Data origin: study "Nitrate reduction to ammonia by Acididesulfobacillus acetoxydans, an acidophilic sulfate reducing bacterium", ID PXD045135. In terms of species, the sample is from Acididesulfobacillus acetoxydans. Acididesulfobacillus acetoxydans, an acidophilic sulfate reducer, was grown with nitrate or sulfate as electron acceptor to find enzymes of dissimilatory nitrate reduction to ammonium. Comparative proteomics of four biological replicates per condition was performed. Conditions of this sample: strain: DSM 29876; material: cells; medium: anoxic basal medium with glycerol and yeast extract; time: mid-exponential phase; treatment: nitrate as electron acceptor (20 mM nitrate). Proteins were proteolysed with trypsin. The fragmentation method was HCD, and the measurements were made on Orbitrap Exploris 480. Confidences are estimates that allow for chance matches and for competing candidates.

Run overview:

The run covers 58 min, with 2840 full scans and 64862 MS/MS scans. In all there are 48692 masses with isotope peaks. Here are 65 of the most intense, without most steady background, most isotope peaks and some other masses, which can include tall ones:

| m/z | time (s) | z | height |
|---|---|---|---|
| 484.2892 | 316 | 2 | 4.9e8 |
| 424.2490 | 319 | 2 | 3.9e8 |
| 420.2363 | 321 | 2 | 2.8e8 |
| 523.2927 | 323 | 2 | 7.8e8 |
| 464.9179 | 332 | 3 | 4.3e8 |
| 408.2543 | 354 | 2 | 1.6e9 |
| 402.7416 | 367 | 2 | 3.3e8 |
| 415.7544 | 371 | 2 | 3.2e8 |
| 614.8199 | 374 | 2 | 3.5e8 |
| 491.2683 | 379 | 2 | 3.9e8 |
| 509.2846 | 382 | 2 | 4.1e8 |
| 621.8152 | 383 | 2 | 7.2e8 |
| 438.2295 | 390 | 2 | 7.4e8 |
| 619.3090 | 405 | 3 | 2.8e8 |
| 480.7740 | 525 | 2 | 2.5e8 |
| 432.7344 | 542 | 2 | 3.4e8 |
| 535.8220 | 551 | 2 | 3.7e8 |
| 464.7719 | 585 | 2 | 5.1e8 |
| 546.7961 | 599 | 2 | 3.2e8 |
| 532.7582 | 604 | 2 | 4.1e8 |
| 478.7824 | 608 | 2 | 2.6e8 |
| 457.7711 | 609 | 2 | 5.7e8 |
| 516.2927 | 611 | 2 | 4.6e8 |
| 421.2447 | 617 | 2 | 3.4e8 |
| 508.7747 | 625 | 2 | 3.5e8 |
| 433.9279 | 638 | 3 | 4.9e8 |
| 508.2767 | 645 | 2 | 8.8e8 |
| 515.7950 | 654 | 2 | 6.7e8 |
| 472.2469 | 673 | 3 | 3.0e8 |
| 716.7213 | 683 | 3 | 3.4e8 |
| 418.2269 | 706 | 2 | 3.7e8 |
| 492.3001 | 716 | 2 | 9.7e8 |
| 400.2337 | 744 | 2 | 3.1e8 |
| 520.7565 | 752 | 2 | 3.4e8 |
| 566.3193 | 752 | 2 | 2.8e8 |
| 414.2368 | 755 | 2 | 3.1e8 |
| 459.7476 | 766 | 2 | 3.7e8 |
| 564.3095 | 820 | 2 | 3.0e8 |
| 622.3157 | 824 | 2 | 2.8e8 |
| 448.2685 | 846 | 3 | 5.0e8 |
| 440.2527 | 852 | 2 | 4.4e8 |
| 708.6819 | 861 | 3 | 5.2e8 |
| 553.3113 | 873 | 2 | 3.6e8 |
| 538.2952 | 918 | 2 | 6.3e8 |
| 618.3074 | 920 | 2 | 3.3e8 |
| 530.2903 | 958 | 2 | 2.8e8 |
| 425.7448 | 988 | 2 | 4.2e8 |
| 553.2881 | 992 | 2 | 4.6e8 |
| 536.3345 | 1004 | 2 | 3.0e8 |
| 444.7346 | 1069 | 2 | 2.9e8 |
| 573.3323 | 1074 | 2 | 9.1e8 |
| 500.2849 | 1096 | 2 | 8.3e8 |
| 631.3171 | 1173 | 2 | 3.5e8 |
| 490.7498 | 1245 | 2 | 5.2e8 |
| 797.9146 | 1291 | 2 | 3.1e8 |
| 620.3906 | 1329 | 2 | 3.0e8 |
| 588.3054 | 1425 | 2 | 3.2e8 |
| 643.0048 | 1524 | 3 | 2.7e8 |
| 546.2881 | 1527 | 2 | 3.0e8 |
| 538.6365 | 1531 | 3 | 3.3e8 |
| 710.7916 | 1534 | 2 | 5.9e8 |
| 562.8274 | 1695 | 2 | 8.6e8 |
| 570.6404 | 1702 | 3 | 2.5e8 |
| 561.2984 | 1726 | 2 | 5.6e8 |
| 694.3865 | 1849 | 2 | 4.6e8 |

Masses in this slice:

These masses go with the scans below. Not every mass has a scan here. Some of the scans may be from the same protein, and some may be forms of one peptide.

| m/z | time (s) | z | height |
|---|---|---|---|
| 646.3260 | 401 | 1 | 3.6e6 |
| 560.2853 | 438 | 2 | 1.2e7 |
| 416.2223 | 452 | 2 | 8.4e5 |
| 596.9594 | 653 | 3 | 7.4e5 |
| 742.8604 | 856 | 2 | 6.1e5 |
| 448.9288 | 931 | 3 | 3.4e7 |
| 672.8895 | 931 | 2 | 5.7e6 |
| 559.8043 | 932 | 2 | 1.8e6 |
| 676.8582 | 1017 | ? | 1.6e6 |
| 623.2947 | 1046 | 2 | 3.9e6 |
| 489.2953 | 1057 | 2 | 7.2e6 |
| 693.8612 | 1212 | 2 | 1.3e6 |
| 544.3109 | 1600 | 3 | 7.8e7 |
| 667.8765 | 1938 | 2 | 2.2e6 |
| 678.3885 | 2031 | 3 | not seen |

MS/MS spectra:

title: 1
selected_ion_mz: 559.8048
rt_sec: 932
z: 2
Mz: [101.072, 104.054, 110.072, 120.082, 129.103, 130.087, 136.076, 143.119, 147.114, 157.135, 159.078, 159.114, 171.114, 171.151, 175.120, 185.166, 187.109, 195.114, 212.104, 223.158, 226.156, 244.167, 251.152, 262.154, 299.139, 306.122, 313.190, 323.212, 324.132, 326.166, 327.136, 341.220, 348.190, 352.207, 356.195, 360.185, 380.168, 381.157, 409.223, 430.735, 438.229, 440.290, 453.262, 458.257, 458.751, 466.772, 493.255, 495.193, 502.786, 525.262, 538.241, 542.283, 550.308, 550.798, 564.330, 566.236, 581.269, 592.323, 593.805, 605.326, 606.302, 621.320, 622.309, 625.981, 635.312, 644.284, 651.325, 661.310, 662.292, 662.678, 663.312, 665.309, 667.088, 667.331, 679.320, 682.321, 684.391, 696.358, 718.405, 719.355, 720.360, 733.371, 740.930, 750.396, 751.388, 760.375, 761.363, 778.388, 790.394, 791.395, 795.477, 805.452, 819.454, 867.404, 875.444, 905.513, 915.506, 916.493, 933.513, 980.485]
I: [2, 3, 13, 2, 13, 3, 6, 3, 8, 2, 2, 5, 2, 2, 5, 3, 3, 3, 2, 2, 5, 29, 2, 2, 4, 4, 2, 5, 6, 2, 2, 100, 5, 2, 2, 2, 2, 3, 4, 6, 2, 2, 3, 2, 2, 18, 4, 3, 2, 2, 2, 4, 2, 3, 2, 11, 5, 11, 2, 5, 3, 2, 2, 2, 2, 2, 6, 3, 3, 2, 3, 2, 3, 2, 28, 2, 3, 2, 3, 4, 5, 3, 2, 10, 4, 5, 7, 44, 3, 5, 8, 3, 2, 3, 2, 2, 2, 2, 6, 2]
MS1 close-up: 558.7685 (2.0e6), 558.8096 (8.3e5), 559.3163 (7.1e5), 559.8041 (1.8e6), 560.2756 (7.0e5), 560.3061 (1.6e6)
Putative peptide: GEHGNALVPPK
Estimated confidence: high, 99%
Also possible: none close
Peak annotations: 110.072 immonium H, 129.103 y1-H2O, 130.087 y1-NH3, 147.114 y1, 159.078 a2, 195.114 internal PP, 226.156 y2-H2O, 244.167 y2, 306.122 b3-H2O, 323.212 y3-H2O, 324.132 b3, 341.220 y3, 356.195 internal GNAL, 380.168 internal HGNA, 381.157 b4, 438.229 b9++, 440.290 y4, 458.257 y9-NH3++, 466.772 y9++, 495.193 b5, 538.241 a6, 550.798 prec-H2O++, 566.236 b6, 651.325 a7, 661.310 b7-H2O, 662.292 b7-NH3, 679.320 b7, 750.396 a8, 760.375 b8-H2O, 761.363 b8-NH3, 778.388 b8, 795.477 y8, 875.444 b9, 915.506 y9-NH3

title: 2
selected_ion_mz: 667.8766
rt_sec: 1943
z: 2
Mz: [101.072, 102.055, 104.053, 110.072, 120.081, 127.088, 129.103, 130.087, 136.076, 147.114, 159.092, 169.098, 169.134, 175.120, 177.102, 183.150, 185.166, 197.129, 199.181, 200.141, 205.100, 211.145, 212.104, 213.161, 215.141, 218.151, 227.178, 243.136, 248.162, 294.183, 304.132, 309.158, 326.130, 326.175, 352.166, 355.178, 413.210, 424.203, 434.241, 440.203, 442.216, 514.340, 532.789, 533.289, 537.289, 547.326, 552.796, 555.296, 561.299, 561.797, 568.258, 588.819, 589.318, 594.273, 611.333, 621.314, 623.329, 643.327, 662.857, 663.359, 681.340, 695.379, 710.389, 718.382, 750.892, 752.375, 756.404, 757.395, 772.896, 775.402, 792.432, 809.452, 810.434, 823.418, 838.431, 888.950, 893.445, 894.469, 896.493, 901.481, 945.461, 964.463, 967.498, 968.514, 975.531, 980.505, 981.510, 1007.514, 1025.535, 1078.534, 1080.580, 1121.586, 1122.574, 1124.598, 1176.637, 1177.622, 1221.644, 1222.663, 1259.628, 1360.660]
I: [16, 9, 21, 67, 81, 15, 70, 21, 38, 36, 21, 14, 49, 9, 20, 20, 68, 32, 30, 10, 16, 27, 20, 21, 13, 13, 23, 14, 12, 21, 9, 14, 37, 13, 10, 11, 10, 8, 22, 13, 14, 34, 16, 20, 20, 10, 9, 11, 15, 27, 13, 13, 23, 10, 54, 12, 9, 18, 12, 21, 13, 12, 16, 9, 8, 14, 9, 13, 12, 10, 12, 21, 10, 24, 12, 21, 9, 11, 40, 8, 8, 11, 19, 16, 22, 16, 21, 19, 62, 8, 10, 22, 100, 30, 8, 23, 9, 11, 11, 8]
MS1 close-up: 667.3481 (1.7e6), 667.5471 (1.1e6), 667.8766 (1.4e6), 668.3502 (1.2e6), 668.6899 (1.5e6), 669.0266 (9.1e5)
Putative peptide: LPVESVYLWTK
Estimated confidence: high, 99%
Also possible: none close
Peak annotations: 102.055 immonium E, 129.103 y1-H2O, 130.087 y1-NH3, 136.076 immonium Y, 147.114 y1, 159.092 immonium W, 183.150 a2, 211.145 b2, 248.162 y2, 326.175 internal PVE, 434.241 y3, 547.326 y4, 611.333 y10++, 710.389 y5, 792.432 y6-NH3, 809.452 y6, 896.493 y7, 1007.514 y8-H2O, 1025.535 y8, 1124.598 y9, 1221.644 y10
Likely also present: MGHIELAAPVSHIWYFK [z=3] - 294.183 y2, 326.130 b3, 568.258 b5, 643.327 y4, 681.340 b6, 752.375 b7, 823.418 b8, 980.505 y7

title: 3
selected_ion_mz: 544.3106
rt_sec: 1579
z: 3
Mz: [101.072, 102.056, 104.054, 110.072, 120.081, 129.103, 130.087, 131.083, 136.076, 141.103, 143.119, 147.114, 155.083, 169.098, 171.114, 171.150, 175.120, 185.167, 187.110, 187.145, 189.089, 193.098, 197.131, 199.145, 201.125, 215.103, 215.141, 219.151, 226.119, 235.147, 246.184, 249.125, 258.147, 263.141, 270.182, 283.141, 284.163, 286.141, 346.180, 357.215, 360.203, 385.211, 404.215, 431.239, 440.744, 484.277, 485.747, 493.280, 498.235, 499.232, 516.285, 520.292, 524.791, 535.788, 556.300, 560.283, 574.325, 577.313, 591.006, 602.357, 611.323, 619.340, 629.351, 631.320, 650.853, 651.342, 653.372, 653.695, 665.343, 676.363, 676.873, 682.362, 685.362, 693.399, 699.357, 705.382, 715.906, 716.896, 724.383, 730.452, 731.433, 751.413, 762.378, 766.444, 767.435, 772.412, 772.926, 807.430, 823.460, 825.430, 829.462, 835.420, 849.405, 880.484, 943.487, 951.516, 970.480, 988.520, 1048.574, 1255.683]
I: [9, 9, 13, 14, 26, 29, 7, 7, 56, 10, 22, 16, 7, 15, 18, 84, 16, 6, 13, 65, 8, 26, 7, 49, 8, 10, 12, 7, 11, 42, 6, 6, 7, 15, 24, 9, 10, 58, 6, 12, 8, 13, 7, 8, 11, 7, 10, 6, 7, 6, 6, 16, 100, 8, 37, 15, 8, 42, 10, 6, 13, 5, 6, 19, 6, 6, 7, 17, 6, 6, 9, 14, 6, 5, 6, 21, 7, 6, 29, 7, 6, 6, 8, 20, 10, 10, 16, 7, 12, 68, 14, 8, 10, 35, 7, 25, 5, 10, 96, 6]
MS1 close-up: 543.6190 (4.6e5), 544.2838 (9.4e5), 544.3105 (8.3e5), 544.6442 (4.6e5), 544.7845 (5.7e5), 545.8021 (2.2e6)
Putative peptide: VVAVDVPAGGPLPHFR
Estimated confidence: high, 99%
Also possible: none close
Peak annotations: 110.072 immonium H, 120.081 immonium F, 171.150 a2, 175.120 y1, 199.145 b2, 226.119 internal PAG, 270.182 b3, 283.141 internal PAGG, 286.141 internal AVD, 385.211 internal VAVD, 440.744 y8++, 484.277 b5, 493.280 internal PAGGPL, 524.791 y10++, 556.300 y4, 574.325 y11++, 716.896 y14++, 766.444 y6, 823.460 y7, 880.484 y8, 951.516 y9, 1048.574 y10
Likely also present: VYTFGPTFR [z=2] - 263.141 b2, 520.292 y4, 577.313 y5, 724.383 y6, 825.430 y7

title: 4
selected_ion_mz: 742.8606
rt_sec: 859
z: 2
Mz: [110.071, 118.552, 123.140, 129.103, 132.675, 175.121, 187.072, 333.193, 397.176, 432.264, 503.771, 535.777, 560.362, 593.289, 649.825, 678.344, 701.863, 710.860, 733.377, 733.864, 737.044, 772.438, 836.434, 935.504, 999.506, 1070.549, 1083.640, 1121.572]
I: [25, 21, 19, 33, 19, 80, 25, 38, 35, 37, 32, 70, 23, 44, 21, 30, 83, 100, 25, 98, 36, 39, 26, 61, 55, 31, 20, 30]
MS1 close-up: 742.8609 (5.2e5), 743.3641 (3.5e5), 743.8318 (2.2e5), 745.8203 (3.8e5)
Putative peptide: EGLDAYM[Oxidation]EKVSAR
Estimated confidence: high, 99%
Also possible: none close
Peak annotations: 175.121 y1, 187.072 b2, 333.193 y3, 397.176 b4-H2O, 432.264 y4, 535.777 y9++, 560.362 y5, 593.289 y10++, 649.825 y11++, 678.344 y12++, 733.864 prec-H2O++, 772.438 y7-CH4SO, 836.434 y7, 935.504 y8-CH4SO, 999.506 y8, 1070.549 y9, 1121.572 y10-CH4SO

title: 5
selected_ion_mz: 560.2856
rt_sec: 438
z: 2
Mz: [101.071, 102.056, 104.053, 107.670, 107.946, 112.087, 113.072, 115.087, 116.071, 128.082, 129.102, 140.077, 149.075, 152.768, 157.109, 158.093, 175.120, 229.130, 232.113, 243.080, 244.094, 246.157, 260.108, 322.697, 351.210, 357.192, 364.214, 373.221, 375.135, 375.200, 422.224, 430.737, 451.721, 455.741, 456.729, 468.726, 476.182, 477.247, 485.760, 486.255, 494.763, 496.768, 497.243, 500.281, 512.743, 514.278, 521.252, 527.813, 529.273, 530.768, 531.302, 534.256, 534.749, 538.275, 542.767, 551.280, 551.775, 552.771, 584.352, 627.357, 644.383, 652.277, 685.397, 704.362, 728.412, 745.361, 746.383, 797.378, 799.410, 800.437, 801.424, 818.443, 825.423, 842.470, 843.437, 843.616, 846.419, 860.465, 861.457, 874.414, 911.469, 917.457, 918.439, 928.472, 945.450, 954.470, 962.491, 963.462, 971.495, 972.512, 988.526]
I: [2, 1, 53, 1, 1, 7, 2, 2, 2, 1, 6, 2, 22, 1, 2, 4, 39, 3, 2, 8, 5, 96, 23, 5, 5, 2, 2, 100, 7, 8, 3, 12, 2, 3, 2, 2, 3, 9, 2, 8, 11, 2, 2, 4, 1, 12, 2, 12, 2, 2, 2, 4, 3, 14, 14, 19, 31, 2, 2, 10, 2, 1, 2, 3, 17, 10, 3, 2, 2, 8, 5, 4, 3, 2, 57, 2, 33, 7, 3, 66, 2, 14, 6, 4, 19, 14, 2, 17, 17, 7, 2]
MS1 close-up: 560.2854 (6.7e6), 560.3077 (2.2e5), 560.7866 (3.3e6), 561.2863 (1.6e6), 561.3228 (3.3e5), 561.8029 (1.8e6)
Putative peptide: MQDTLREAR
Estimated confidence: high, 99%
Also possible: none close
Peak annotations: 101.071 immonium Q, 102.056 immonium E, 104.053 immonium M, 112.087 immonium R-NH3, 157.109 y1-H2O, 158.093 y1-NH3, 175.120 y1, 229.130 y2-NH3, 232.113 a2, 243.080 b2-NH3, 244.094 internal QD, 246.157 y2, 260.108 b2, 322.697 y5++, 357.192 y3-H2O, 364.214 y6-H2O++, 373.221 y6++, 375.135 b3, 375.200 y3, 422.224 y7-NH3++, 430.737 y7++, 476.182 b4, 485.760 y8-H2O++, 486.255 y8-NH3++, 494.763 y8++, 514.278 y4-NH3, 531.302 y4, 551.280 prec-H2O++, 551.775 prec-NH3++, 627.357 y5-NH3, 644.383 y5, 728.412 y6-NH3, 843.437 y7-NH3, 846.419 a7, 860.465 y7, 874.414 b7, 917.457 a8, 945.450 b8, 971.495 y8-NH3, 988.526 y8

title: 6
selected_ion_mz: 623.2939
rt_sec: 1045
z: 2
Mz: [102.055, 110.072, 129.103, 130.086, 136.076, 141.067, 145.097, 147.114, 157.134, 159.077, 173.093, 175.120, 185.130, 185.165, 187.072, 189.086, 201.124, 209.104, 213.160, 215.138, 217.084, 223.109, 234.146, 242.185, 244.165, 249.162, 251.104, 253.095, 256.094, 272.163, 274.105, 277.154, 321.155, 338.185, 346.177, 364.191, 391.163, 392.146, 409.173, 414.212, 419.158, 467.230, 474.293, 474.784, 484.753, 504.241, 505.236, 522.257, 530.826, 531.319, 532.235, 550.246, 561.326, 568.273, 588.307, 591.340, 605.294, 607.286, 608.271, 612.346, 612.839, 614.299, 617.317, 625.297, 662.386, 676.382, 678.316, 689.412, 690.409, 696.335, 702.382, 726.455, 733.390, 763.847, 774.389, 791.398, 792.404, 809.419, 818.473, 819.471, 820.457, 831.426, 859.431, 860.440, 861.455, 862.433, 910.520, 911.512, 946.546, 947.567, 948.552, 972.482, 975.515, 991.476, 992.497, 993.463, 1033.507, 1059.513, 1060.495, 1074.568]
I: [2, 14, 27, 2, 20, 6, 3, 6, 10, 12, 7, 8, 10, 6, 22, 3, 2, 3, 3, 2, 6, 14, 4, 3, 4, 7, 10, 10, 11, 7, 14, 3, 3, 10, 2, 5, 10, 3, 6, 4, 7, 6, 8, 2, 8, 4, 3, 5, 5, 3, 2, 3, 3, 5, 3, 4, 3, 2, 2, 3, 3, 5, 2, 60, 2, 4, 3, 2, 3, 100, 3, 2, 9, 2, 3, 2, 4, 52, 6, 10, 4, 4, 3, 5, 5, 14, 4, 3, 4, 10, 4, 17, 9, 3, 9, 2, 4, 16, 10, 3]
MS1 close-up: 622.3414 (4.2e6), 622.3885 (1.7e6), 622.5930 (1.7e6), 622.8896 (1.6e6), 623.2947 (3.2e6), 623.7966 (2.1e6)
Putative peptide: GESYLAGTEYR
Estimated confidence: high, 99%
Also possible: none close
Peak annotations: 102.055 immonium E, 136.076 immonium Y, 157.134 internal LA-CO, 159.077 a2, 175.120 y1, 185.130 internal LA, 187.072 b2, 189.086 internal ES-CO, 217.084 internal ES, 223.109 internal SY-CO, 249.162 internal YL-CO, 251.104 internal SY, 256.094 b3-H2O, 274.105 b3, 277.154 internal YL, 321.155 y2-NH3, 338.185 y2, 346.177 internal SYL-H2O, 364.191 internal SYL, 419.158 b4-H2O, 467.230 y3, 522.257 a5, 532.235 b5-H2O, 550.246 b5, 568.273 y4, 607.286 y5-H2O, 608.271 y5-NH3, 614.299 prec-H2O++, 625.297 y5, 678.316 b7, 696.335 y6, 791.398 y7-H2O, 792.404 y7-NH3, 809.419 y7, 972.482 y8, 1059.513 y9
Likely also present: TAVIEGDIATTR [z=2] - 173.093 b2, 272.163 b3, 733.390 y7, 862.433 y8, 975.515 y9

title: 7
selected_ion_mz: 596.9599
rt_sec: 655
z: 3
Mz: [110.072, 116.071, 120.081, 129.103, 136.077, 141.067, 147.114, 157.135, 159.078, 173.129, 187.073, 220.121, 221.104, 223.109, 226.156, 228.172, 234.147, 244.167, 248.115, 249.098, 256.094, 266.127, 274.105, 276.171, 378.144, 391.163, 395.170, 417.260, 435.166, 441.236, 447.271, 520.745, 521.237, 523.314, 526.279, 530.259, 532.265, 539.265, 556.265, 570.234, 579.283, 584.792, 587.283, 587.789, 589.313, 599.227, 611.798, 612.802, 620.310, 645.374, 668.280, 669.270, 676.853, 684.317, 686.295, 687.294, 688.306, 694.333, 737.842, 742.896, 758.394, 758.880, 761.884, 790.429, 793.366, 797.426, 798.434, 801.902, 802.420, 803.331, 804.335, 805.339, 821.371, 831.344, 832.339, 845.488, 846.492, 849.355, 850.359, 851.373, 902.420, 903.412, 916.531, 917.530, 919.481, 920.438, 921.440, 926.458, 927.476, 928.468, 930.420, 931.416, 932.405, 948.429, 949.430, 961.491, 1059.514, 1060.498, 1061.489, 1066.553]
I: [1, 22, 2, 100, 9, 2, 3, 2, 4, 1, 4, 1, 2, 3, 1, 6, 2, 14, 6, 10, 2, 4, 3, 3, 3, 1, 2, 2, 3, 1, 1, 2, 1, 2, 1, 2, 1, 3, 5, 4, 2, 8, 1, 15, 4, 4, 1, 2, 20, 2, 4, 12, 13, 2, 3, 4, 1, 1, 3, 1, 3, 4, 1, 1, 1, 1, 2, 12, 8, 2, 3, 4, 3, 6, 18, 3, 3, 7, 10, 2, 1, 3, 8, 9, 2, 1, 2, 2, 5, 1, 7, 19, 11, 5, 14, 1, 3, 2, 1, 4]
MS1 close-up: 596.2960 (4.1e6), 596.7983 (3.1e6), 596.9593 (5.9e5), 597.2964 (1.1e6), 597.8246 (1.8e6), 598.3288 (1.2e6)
Putative peptide: GESYLAGTEYRDSGRK
Estimated confidence: high, 99%
Also possible: none close
Peak annotations: 129.103 y1-H2O, 136.077 immonium Y, 147.114 y1, 159.078 a2, 187.073 b2, 256.094 b3-H2O, 274.105 b3, 441.236 y7++, 447.271 y4, 584.792 y10++, 611.798 y11-NH3++, 620.310 y11++, 676.853 y12++, 801.902 y14++
Likely also present: QHEGYAYVKP [z=2] - 116.071 y1, 244.167 y2, 266.127 b2, 395.170 b3, 686.295 b6, 797.426 y7, 849.355 b7, 948.429 b8

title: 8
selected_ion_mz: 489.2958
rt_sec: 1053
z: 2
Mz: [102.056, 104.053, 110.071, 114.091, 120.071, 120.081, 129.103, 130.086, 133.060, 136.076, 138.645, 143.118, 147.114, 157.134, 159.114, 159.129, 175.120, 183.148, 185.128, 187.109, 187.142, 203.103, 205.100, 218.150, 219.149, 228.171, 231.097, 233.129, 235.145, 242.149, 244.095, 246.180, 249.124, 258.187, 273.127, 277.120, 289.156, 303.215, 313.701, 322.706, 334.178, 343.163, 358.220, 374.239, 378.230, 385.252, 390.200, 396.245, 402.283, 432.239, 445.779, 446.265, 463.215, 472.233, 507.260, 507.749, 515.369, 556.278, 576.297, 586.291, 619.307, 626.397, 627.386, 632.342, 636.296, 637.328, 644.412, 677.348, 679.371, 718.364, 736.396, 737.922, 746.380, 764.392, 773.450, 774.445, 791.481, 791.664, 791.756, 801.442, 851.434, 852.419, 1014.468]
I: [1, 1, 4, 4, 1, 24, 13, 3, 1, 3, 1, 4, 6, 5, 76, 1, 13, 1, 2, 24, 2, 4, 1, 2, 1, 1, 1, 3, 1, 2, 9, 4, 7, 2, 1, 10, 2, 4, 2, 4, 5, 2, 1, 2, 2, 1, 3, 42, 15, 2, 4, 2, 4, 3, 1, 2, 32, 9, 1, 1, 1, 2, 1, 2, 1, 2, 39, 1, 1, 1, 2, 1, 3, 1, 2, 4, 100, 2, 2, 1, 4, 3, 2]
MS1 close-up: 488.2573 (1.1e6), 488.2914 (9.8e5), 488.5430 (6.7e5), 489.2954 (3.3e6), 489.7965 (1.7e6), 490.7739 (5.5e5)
Putative peptide: SVFEIVKR
Estimated confidence: high, 99%
Also possible: none close
Peak annotations: 102.056 immonium E, 120.081 immonium F, 159.114 a2, 175.120 y1, 187.109 b2, 228.171 internal VK, 249.124 internal FE-CO, 258.187 y4++, 277.120 internal FE, 303.215 y2, 313.701 y5-H2O++, 322.706 y5++, 334.178 b3, 396.245 y6++, 402.283 y3, 445.779 y7++, 515.369 y4, 626.397 y5-H2O, 627.386 y5-NH3, 644.412 y5, 791.481 y6

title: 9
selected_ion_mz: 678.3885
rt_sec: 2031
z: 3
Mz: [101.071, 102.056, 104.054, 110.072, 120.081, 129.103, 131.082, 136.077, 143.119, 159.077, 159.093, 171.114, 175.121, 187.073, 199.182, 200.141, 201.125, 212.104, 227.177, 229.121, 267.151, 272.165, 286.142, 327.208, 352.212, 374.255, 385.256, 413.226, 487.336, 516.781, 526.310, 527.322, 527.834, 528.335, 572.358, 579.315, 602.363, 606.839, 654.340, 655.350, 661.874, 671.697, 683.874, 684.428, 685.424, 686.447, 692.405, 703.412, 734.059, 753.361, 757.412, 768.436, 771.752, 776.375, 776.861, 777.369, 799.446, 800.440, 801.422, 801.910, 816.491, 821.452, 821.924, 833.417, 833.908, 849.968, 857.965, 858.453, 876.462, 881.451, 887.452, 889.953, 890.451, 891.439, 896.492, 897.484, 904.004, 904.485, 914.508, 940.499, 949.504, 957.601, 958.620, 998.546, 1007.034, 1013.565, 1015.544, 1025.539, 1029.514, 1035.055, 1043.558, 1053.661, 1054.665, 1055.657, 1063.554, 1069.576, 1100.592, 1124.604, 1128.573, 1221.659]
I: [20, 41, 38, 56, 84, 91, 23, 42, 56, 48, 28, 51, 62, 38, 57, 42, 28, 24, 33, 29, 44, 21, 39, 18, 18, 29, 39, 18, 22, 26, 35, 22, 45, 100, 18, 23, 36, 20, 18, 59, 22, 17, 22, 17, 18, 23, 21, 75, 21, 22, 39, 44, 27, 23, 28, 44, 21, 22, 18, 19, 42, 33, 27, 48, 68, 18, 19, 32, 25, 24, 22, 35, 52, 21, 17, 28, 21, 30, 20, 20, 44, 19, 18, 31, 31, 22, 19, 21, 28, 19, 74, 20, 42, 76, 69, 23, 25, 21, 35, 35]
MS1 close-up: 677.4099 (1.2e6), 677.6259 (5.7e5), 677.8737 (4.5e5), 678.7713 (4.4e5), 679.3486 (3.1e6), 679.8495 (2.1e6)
Relative to scan 2, the neutral mass is about 698.41 Da heavier. Shared peaks include scan 2's y7, y8, y9 and y10.
Putative peptide: ILDQTKLPVESVYLWTK
Estimated confidence: fairly high, 90%
Also possible: none close
Peak annotations: 101.071 immonium Q, 102.056 immonium E, 129.103 y1-H2O, 136.077 immonium Y, 159.093 immonium W, 199.182 a2, 227.177 b2, 896.492 y7, 1025.539 y8, 1124.604 y9, 1221.659 y10
Likely also present: SALPNSEILIHQPLIGGHGLSGQATEIEIHTR [z=5] - 159.077 b2, 175.121 y1, 413.226 y3, 526.310 y4, 768.436 y6, 897.484 y7, 1069.576 y9

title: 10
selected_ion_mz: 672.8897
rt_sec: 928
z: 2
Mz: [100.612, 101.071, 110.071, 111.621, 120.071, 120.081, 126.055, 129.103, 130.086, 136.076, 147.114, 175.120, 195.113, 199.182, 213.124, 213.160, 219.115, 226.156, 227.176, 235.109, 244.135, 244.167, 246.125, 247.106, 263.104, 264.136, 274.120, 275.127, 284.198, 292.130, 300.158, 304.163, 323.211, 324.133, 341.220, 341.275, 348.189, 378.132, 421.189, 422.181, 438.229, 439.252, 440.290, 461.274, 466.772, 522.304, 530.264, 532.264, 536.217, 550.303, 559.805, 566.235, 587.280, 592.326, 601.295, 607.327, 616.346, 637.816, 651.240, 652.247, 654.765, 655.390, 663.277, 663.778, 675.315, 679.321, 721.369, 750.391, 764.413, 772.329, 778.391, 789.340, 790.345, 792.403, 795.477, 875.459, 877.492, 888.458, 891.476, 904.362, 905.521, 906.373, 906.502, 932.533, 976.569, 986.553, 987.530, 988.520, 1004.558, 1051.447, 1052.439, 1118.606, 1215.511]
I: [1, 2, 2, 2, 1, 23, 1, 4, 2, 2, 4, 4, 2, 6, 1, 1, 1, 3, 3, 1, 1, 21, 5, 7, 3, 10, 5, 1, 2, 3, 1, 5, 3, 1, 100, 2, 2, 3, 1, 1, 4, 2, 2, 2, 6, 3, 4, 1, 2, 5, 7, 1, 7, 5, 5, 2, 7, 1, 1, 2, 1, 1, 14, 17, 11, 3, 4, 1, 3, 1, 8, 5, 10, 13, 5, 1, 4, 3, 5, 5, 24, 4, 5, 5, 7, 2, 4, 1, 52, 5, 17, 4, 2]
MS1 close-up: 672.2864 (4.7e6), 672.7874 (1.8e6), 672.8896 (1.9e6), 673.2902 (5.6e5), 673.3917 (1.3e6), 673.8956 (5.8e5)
Relative to scan 1, this peptide measures about 226.17 Da heavier. The two peak together, so the shorter may have broken off the longer in the ion source. Shared peaks include scan 1's y1, y2, y3, y4, y8 and y9++. Moved by the same mass: that scan's b3 to 550.303 (b5 here), b4 to 607.327 (b6 here), b5 to 721.369 (b7 here), b6 to 792.403 (b8 here), b8 to 1004.558 (b10 here).
Putative peptide: LLGEHGNALVPPK
Estimated confidence: high, 99%
Also possible: none close
Peak annotations: 110.071 immonium H, 129.103 y1-H2O, 130.086 y1-NH3, 147.114 y1, 195.113 internal PP, 199.182 a2, 213.160 internal LV, 226.156 y2-H2O, 227.176 b2, 244.167 y2, 284.198 b3, 300.158 internal LGE, 304.163 b6++, 323.211 y3-H2O, 324.133 internal GEH, 341.220 y3, 440.290 y4, 466.772 y9++, 522.304 a5, 550.303 b5, 559.805 y11++, 607.327 b6, 616.346 y12++, 721.369 b7, 764.413 a8, 792.403 b8, 795.477 y8, 888.458 b9-NH3, 932.533 y9, 976.569 a10, 986.553 b10-H2O, 987.530 b10-NH3, 1004.558 b10, 1118.606 y11

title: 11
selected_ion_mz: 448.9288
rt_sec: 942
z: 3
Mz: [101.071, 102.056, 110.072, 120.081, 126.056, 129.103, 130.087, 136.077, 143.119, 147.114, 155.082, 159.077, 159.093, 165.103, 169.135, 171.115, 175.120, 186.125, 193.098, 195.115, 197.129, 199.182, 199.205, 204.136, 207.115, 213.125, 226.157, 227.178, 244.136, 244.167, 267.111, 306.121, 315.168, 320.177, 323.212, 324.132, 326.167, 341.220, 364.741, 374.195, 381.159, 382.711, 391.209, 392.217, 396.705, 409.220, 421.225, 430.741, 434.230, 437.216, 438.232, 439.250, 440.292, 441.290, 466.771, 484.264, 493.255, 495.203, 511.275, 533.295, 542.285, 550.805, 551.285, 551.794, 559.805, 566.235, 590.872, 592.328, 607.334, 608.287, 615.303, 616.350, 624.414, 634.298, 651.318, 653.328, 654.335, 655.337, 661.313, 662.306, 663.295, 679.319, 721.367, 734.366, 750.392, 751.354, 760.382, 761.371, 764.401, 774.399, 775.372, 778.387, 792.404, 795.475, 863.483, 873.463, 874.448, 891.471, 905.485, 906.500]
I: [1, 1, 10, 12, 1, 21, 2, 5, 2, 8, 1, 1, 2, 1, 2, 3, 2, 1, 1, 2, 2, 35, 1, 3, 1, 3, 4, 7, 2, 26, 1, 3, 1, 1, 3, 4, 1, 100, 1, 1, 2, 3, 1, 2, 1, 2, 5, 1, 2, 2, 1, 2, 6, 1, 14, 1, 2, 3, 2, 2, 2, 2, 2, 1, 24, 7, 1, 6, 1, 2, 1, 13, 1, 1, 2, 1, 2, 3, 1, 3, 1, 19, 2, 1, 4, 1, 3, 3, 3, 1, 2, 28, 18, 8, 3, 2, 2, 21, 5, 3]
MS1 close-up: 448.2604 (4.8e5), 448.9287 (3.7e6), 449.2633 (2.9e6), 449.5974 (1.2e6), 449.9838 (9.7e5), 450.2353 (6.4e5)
Same neutral mass as scan 10, at another charge and at about the same time. Shared peaks include that scan's y1, y2, y3, y4, y8, y9++, y11++ and y12++.
Putative peptide: LLGEHGNALVPPK
Estimated confidence: high, 99%
Also possible: none close
Peak annotations: 102.056 immonium E, 110.072 immonium H, 129.103 y1-H2O, 130.087 y1-NH3, 147.114 y1, 169.135 internal VP-CO, 171.115 y3++, 195.115 internal PP, 197.129 internal VP, 199.182 a2, 226.157 y2-H2O, 227.178 b2, 244.167 y2, 267.111 internal EH, 306.121 internal GEH-H2O, 323.212 y3-H2O, 324.132 internal GEH, 341.220 y3, 396.705 b8++, 437.216 internal LGEH, 440.292 y4, 466.771 y9++, 550.805 y11-H2O++, 551.285 y11-NH3++, 559.805 y11++, 607.334 y12-H2O++, 616.350 y12++, 624.414 y6, 721.367 b7, 774.399 b8-H2O, 775.372 b8-NH3, 792.404 b8, 795.475 y8, 905.485 b9

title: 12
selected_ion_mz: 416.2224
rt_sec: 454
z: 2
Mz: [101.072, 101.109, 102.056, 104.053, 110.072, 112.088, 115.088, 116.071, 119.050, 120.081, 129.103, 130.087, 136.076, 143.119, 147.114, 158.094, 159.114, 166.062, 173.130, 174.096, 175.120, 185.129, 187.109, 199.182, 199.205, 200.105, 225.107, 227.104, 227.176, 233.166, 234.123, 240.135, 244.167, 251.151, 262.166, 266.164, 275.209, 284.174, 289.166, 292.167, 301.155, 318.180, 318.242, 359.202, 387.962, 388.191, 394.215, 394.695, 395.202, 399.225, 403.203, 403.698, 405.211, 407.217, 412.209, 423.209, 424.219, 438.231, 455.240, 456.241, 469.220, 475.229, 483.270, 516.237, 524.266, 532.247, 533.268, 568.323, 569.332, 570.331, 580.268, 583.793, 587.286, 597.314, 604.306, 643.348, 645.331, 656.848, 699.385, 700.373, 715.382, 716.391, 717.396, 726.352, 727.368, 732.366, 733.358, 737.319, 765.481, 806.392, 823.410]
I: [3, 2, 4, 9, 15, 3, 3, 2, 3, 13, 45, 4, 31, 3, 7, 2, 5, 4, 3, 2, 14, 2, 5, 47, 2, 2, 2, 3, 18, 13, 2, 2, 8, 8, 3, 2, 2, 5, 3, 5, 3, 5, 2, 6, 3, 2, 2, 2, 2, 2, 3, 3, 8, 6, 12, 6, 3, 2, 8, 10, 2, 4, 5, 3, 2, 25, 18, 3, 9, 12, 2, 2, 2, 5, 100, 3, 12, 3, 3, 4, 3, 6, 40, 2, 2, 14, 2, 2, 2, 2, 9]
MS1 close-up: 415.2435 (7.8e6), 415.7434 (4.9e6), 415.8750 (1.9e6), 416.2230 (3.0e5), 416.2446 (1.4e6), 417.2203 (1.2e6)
Putative peptide: VSIGGENR
Estimated confidence: fairly high, 90%
Also possible: none close
Peak annotations: 102.056 immonium E, 112.088 immonium R-NH3, 158.094 y1-NH3, 159.114 a2, 175.120 y1, 187.109 b2, 289.166 y2, 407.217 prec-H2O++, 475.229 y4, 532.247 y5, 645.331 y6, 732.366 y7

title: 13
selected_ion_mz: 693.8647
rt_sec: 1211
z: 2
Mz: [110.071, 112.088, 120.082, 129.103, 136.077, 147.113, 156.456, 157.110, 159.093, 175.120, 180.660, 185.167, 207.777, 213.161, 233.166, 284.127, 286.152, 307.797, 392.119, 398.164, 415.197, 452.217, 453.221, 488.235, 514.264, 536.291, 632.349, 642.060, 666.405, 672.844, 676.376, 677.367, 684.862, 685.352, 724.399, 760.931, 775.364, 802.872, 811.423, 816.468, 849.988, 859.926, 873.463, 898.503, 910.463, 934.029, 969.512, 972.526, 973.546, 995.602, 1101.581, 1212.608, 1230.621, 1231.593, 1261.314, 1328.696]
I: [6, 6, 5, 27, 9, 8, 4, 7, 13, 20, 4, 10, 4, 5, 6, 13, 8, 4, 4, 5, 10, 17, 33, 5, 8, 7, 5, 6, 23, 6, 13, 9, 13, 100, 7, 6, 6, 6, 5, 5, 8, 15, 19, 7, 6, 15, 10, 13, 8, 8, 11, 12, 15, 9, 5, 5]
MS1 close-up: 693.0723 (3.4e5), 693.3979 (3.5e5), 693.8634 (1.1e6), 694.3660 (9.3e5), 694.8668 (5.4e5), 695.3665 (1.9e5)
Putative peptide: REEVPLSASWGR
Estimated confidence: high, 99%
Also possible: none close
Peak annotations: 112.088 immonium R-NH3, 157.110 y1-H2O, 159.093 immonium W, 175.120 y1, 286.152 b2, 398.164 b3-NH3, 415.197 b3, 488.235 y4-NH3, 514.264 b4, 684.862 prec-H2O++, 685.352 prec-NH3++, 724.399 b6, 811.423 b7, 873.463 y8, 969.512 b9, 972.526 y9, 1101.581 y10, 1212.608 b11, 1230.621 y11

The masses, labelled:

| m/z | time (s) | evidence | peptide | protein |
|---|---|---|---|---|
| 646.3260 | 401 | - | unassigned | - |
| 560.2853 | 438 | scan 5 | MQDTLREAR | mtnA |
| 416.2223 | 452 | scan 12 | VSIGGENR | hrcA |
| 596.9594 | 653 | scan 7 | GESYLAGTEYRDSGRK | Uncharacterized protein (A0A8S0XWF9) |
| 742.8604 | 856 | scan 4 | EGLDAYM[Oxidation]EKVSAR | mtnA |
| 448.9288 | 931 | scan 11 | LLGEHGNALVPPK | mtnA |
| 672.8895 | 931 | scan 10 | LLGEHGNALVPPK | mtnA |
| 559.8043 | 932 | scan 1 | GEHGNALVPPK | mtnA |
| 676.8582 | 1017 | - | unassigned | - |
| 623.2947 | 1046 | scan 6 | GESYLAGTEYR | Uncharacterized protein (A0A8S0XWF9) |
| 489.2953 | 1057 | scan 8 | SVFEIVKR | Methyltransferase domain protein (A0A8S0VXR8) |
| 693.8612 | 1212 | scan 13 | REEVPLSASWGR | Molybdopterin molybdenumtransferase (A0A8S0W2W8) |
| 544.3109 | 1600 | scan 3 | VVAVDVPAGGPLPHFR | Molybdopterin molybdenumtransferase (A0A8S0W2W8) |
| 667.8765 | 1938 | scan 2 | LPVESVYLWTK | mtnA |
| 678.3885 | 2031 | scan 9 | ILDQTKLPVESVYLWTK | mtnA |

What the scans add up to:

- Scans 1, 2, 4, 5, 9, 10 and 11: 6 peptides of Methylthioribose-1-phosphate isomerase (mtnA, A0A8S0X6P2). These scans cover residues 13-29, 69-81, 99-107 and 136-148 of its 346 residues.
- Scans 3 and 13: 2 peptides of Molybdopterin molybdenumtransferase (DEACI_1416, A0A8S0W2W8). These scans cover residues 31-58 of its 414 residues.
- Scans 6 and 7: 2 peptides of Uncharacterized protein (DEACI_1334, A0A8S0XWF9). These scans cover residues 2-17 of its 117 residues.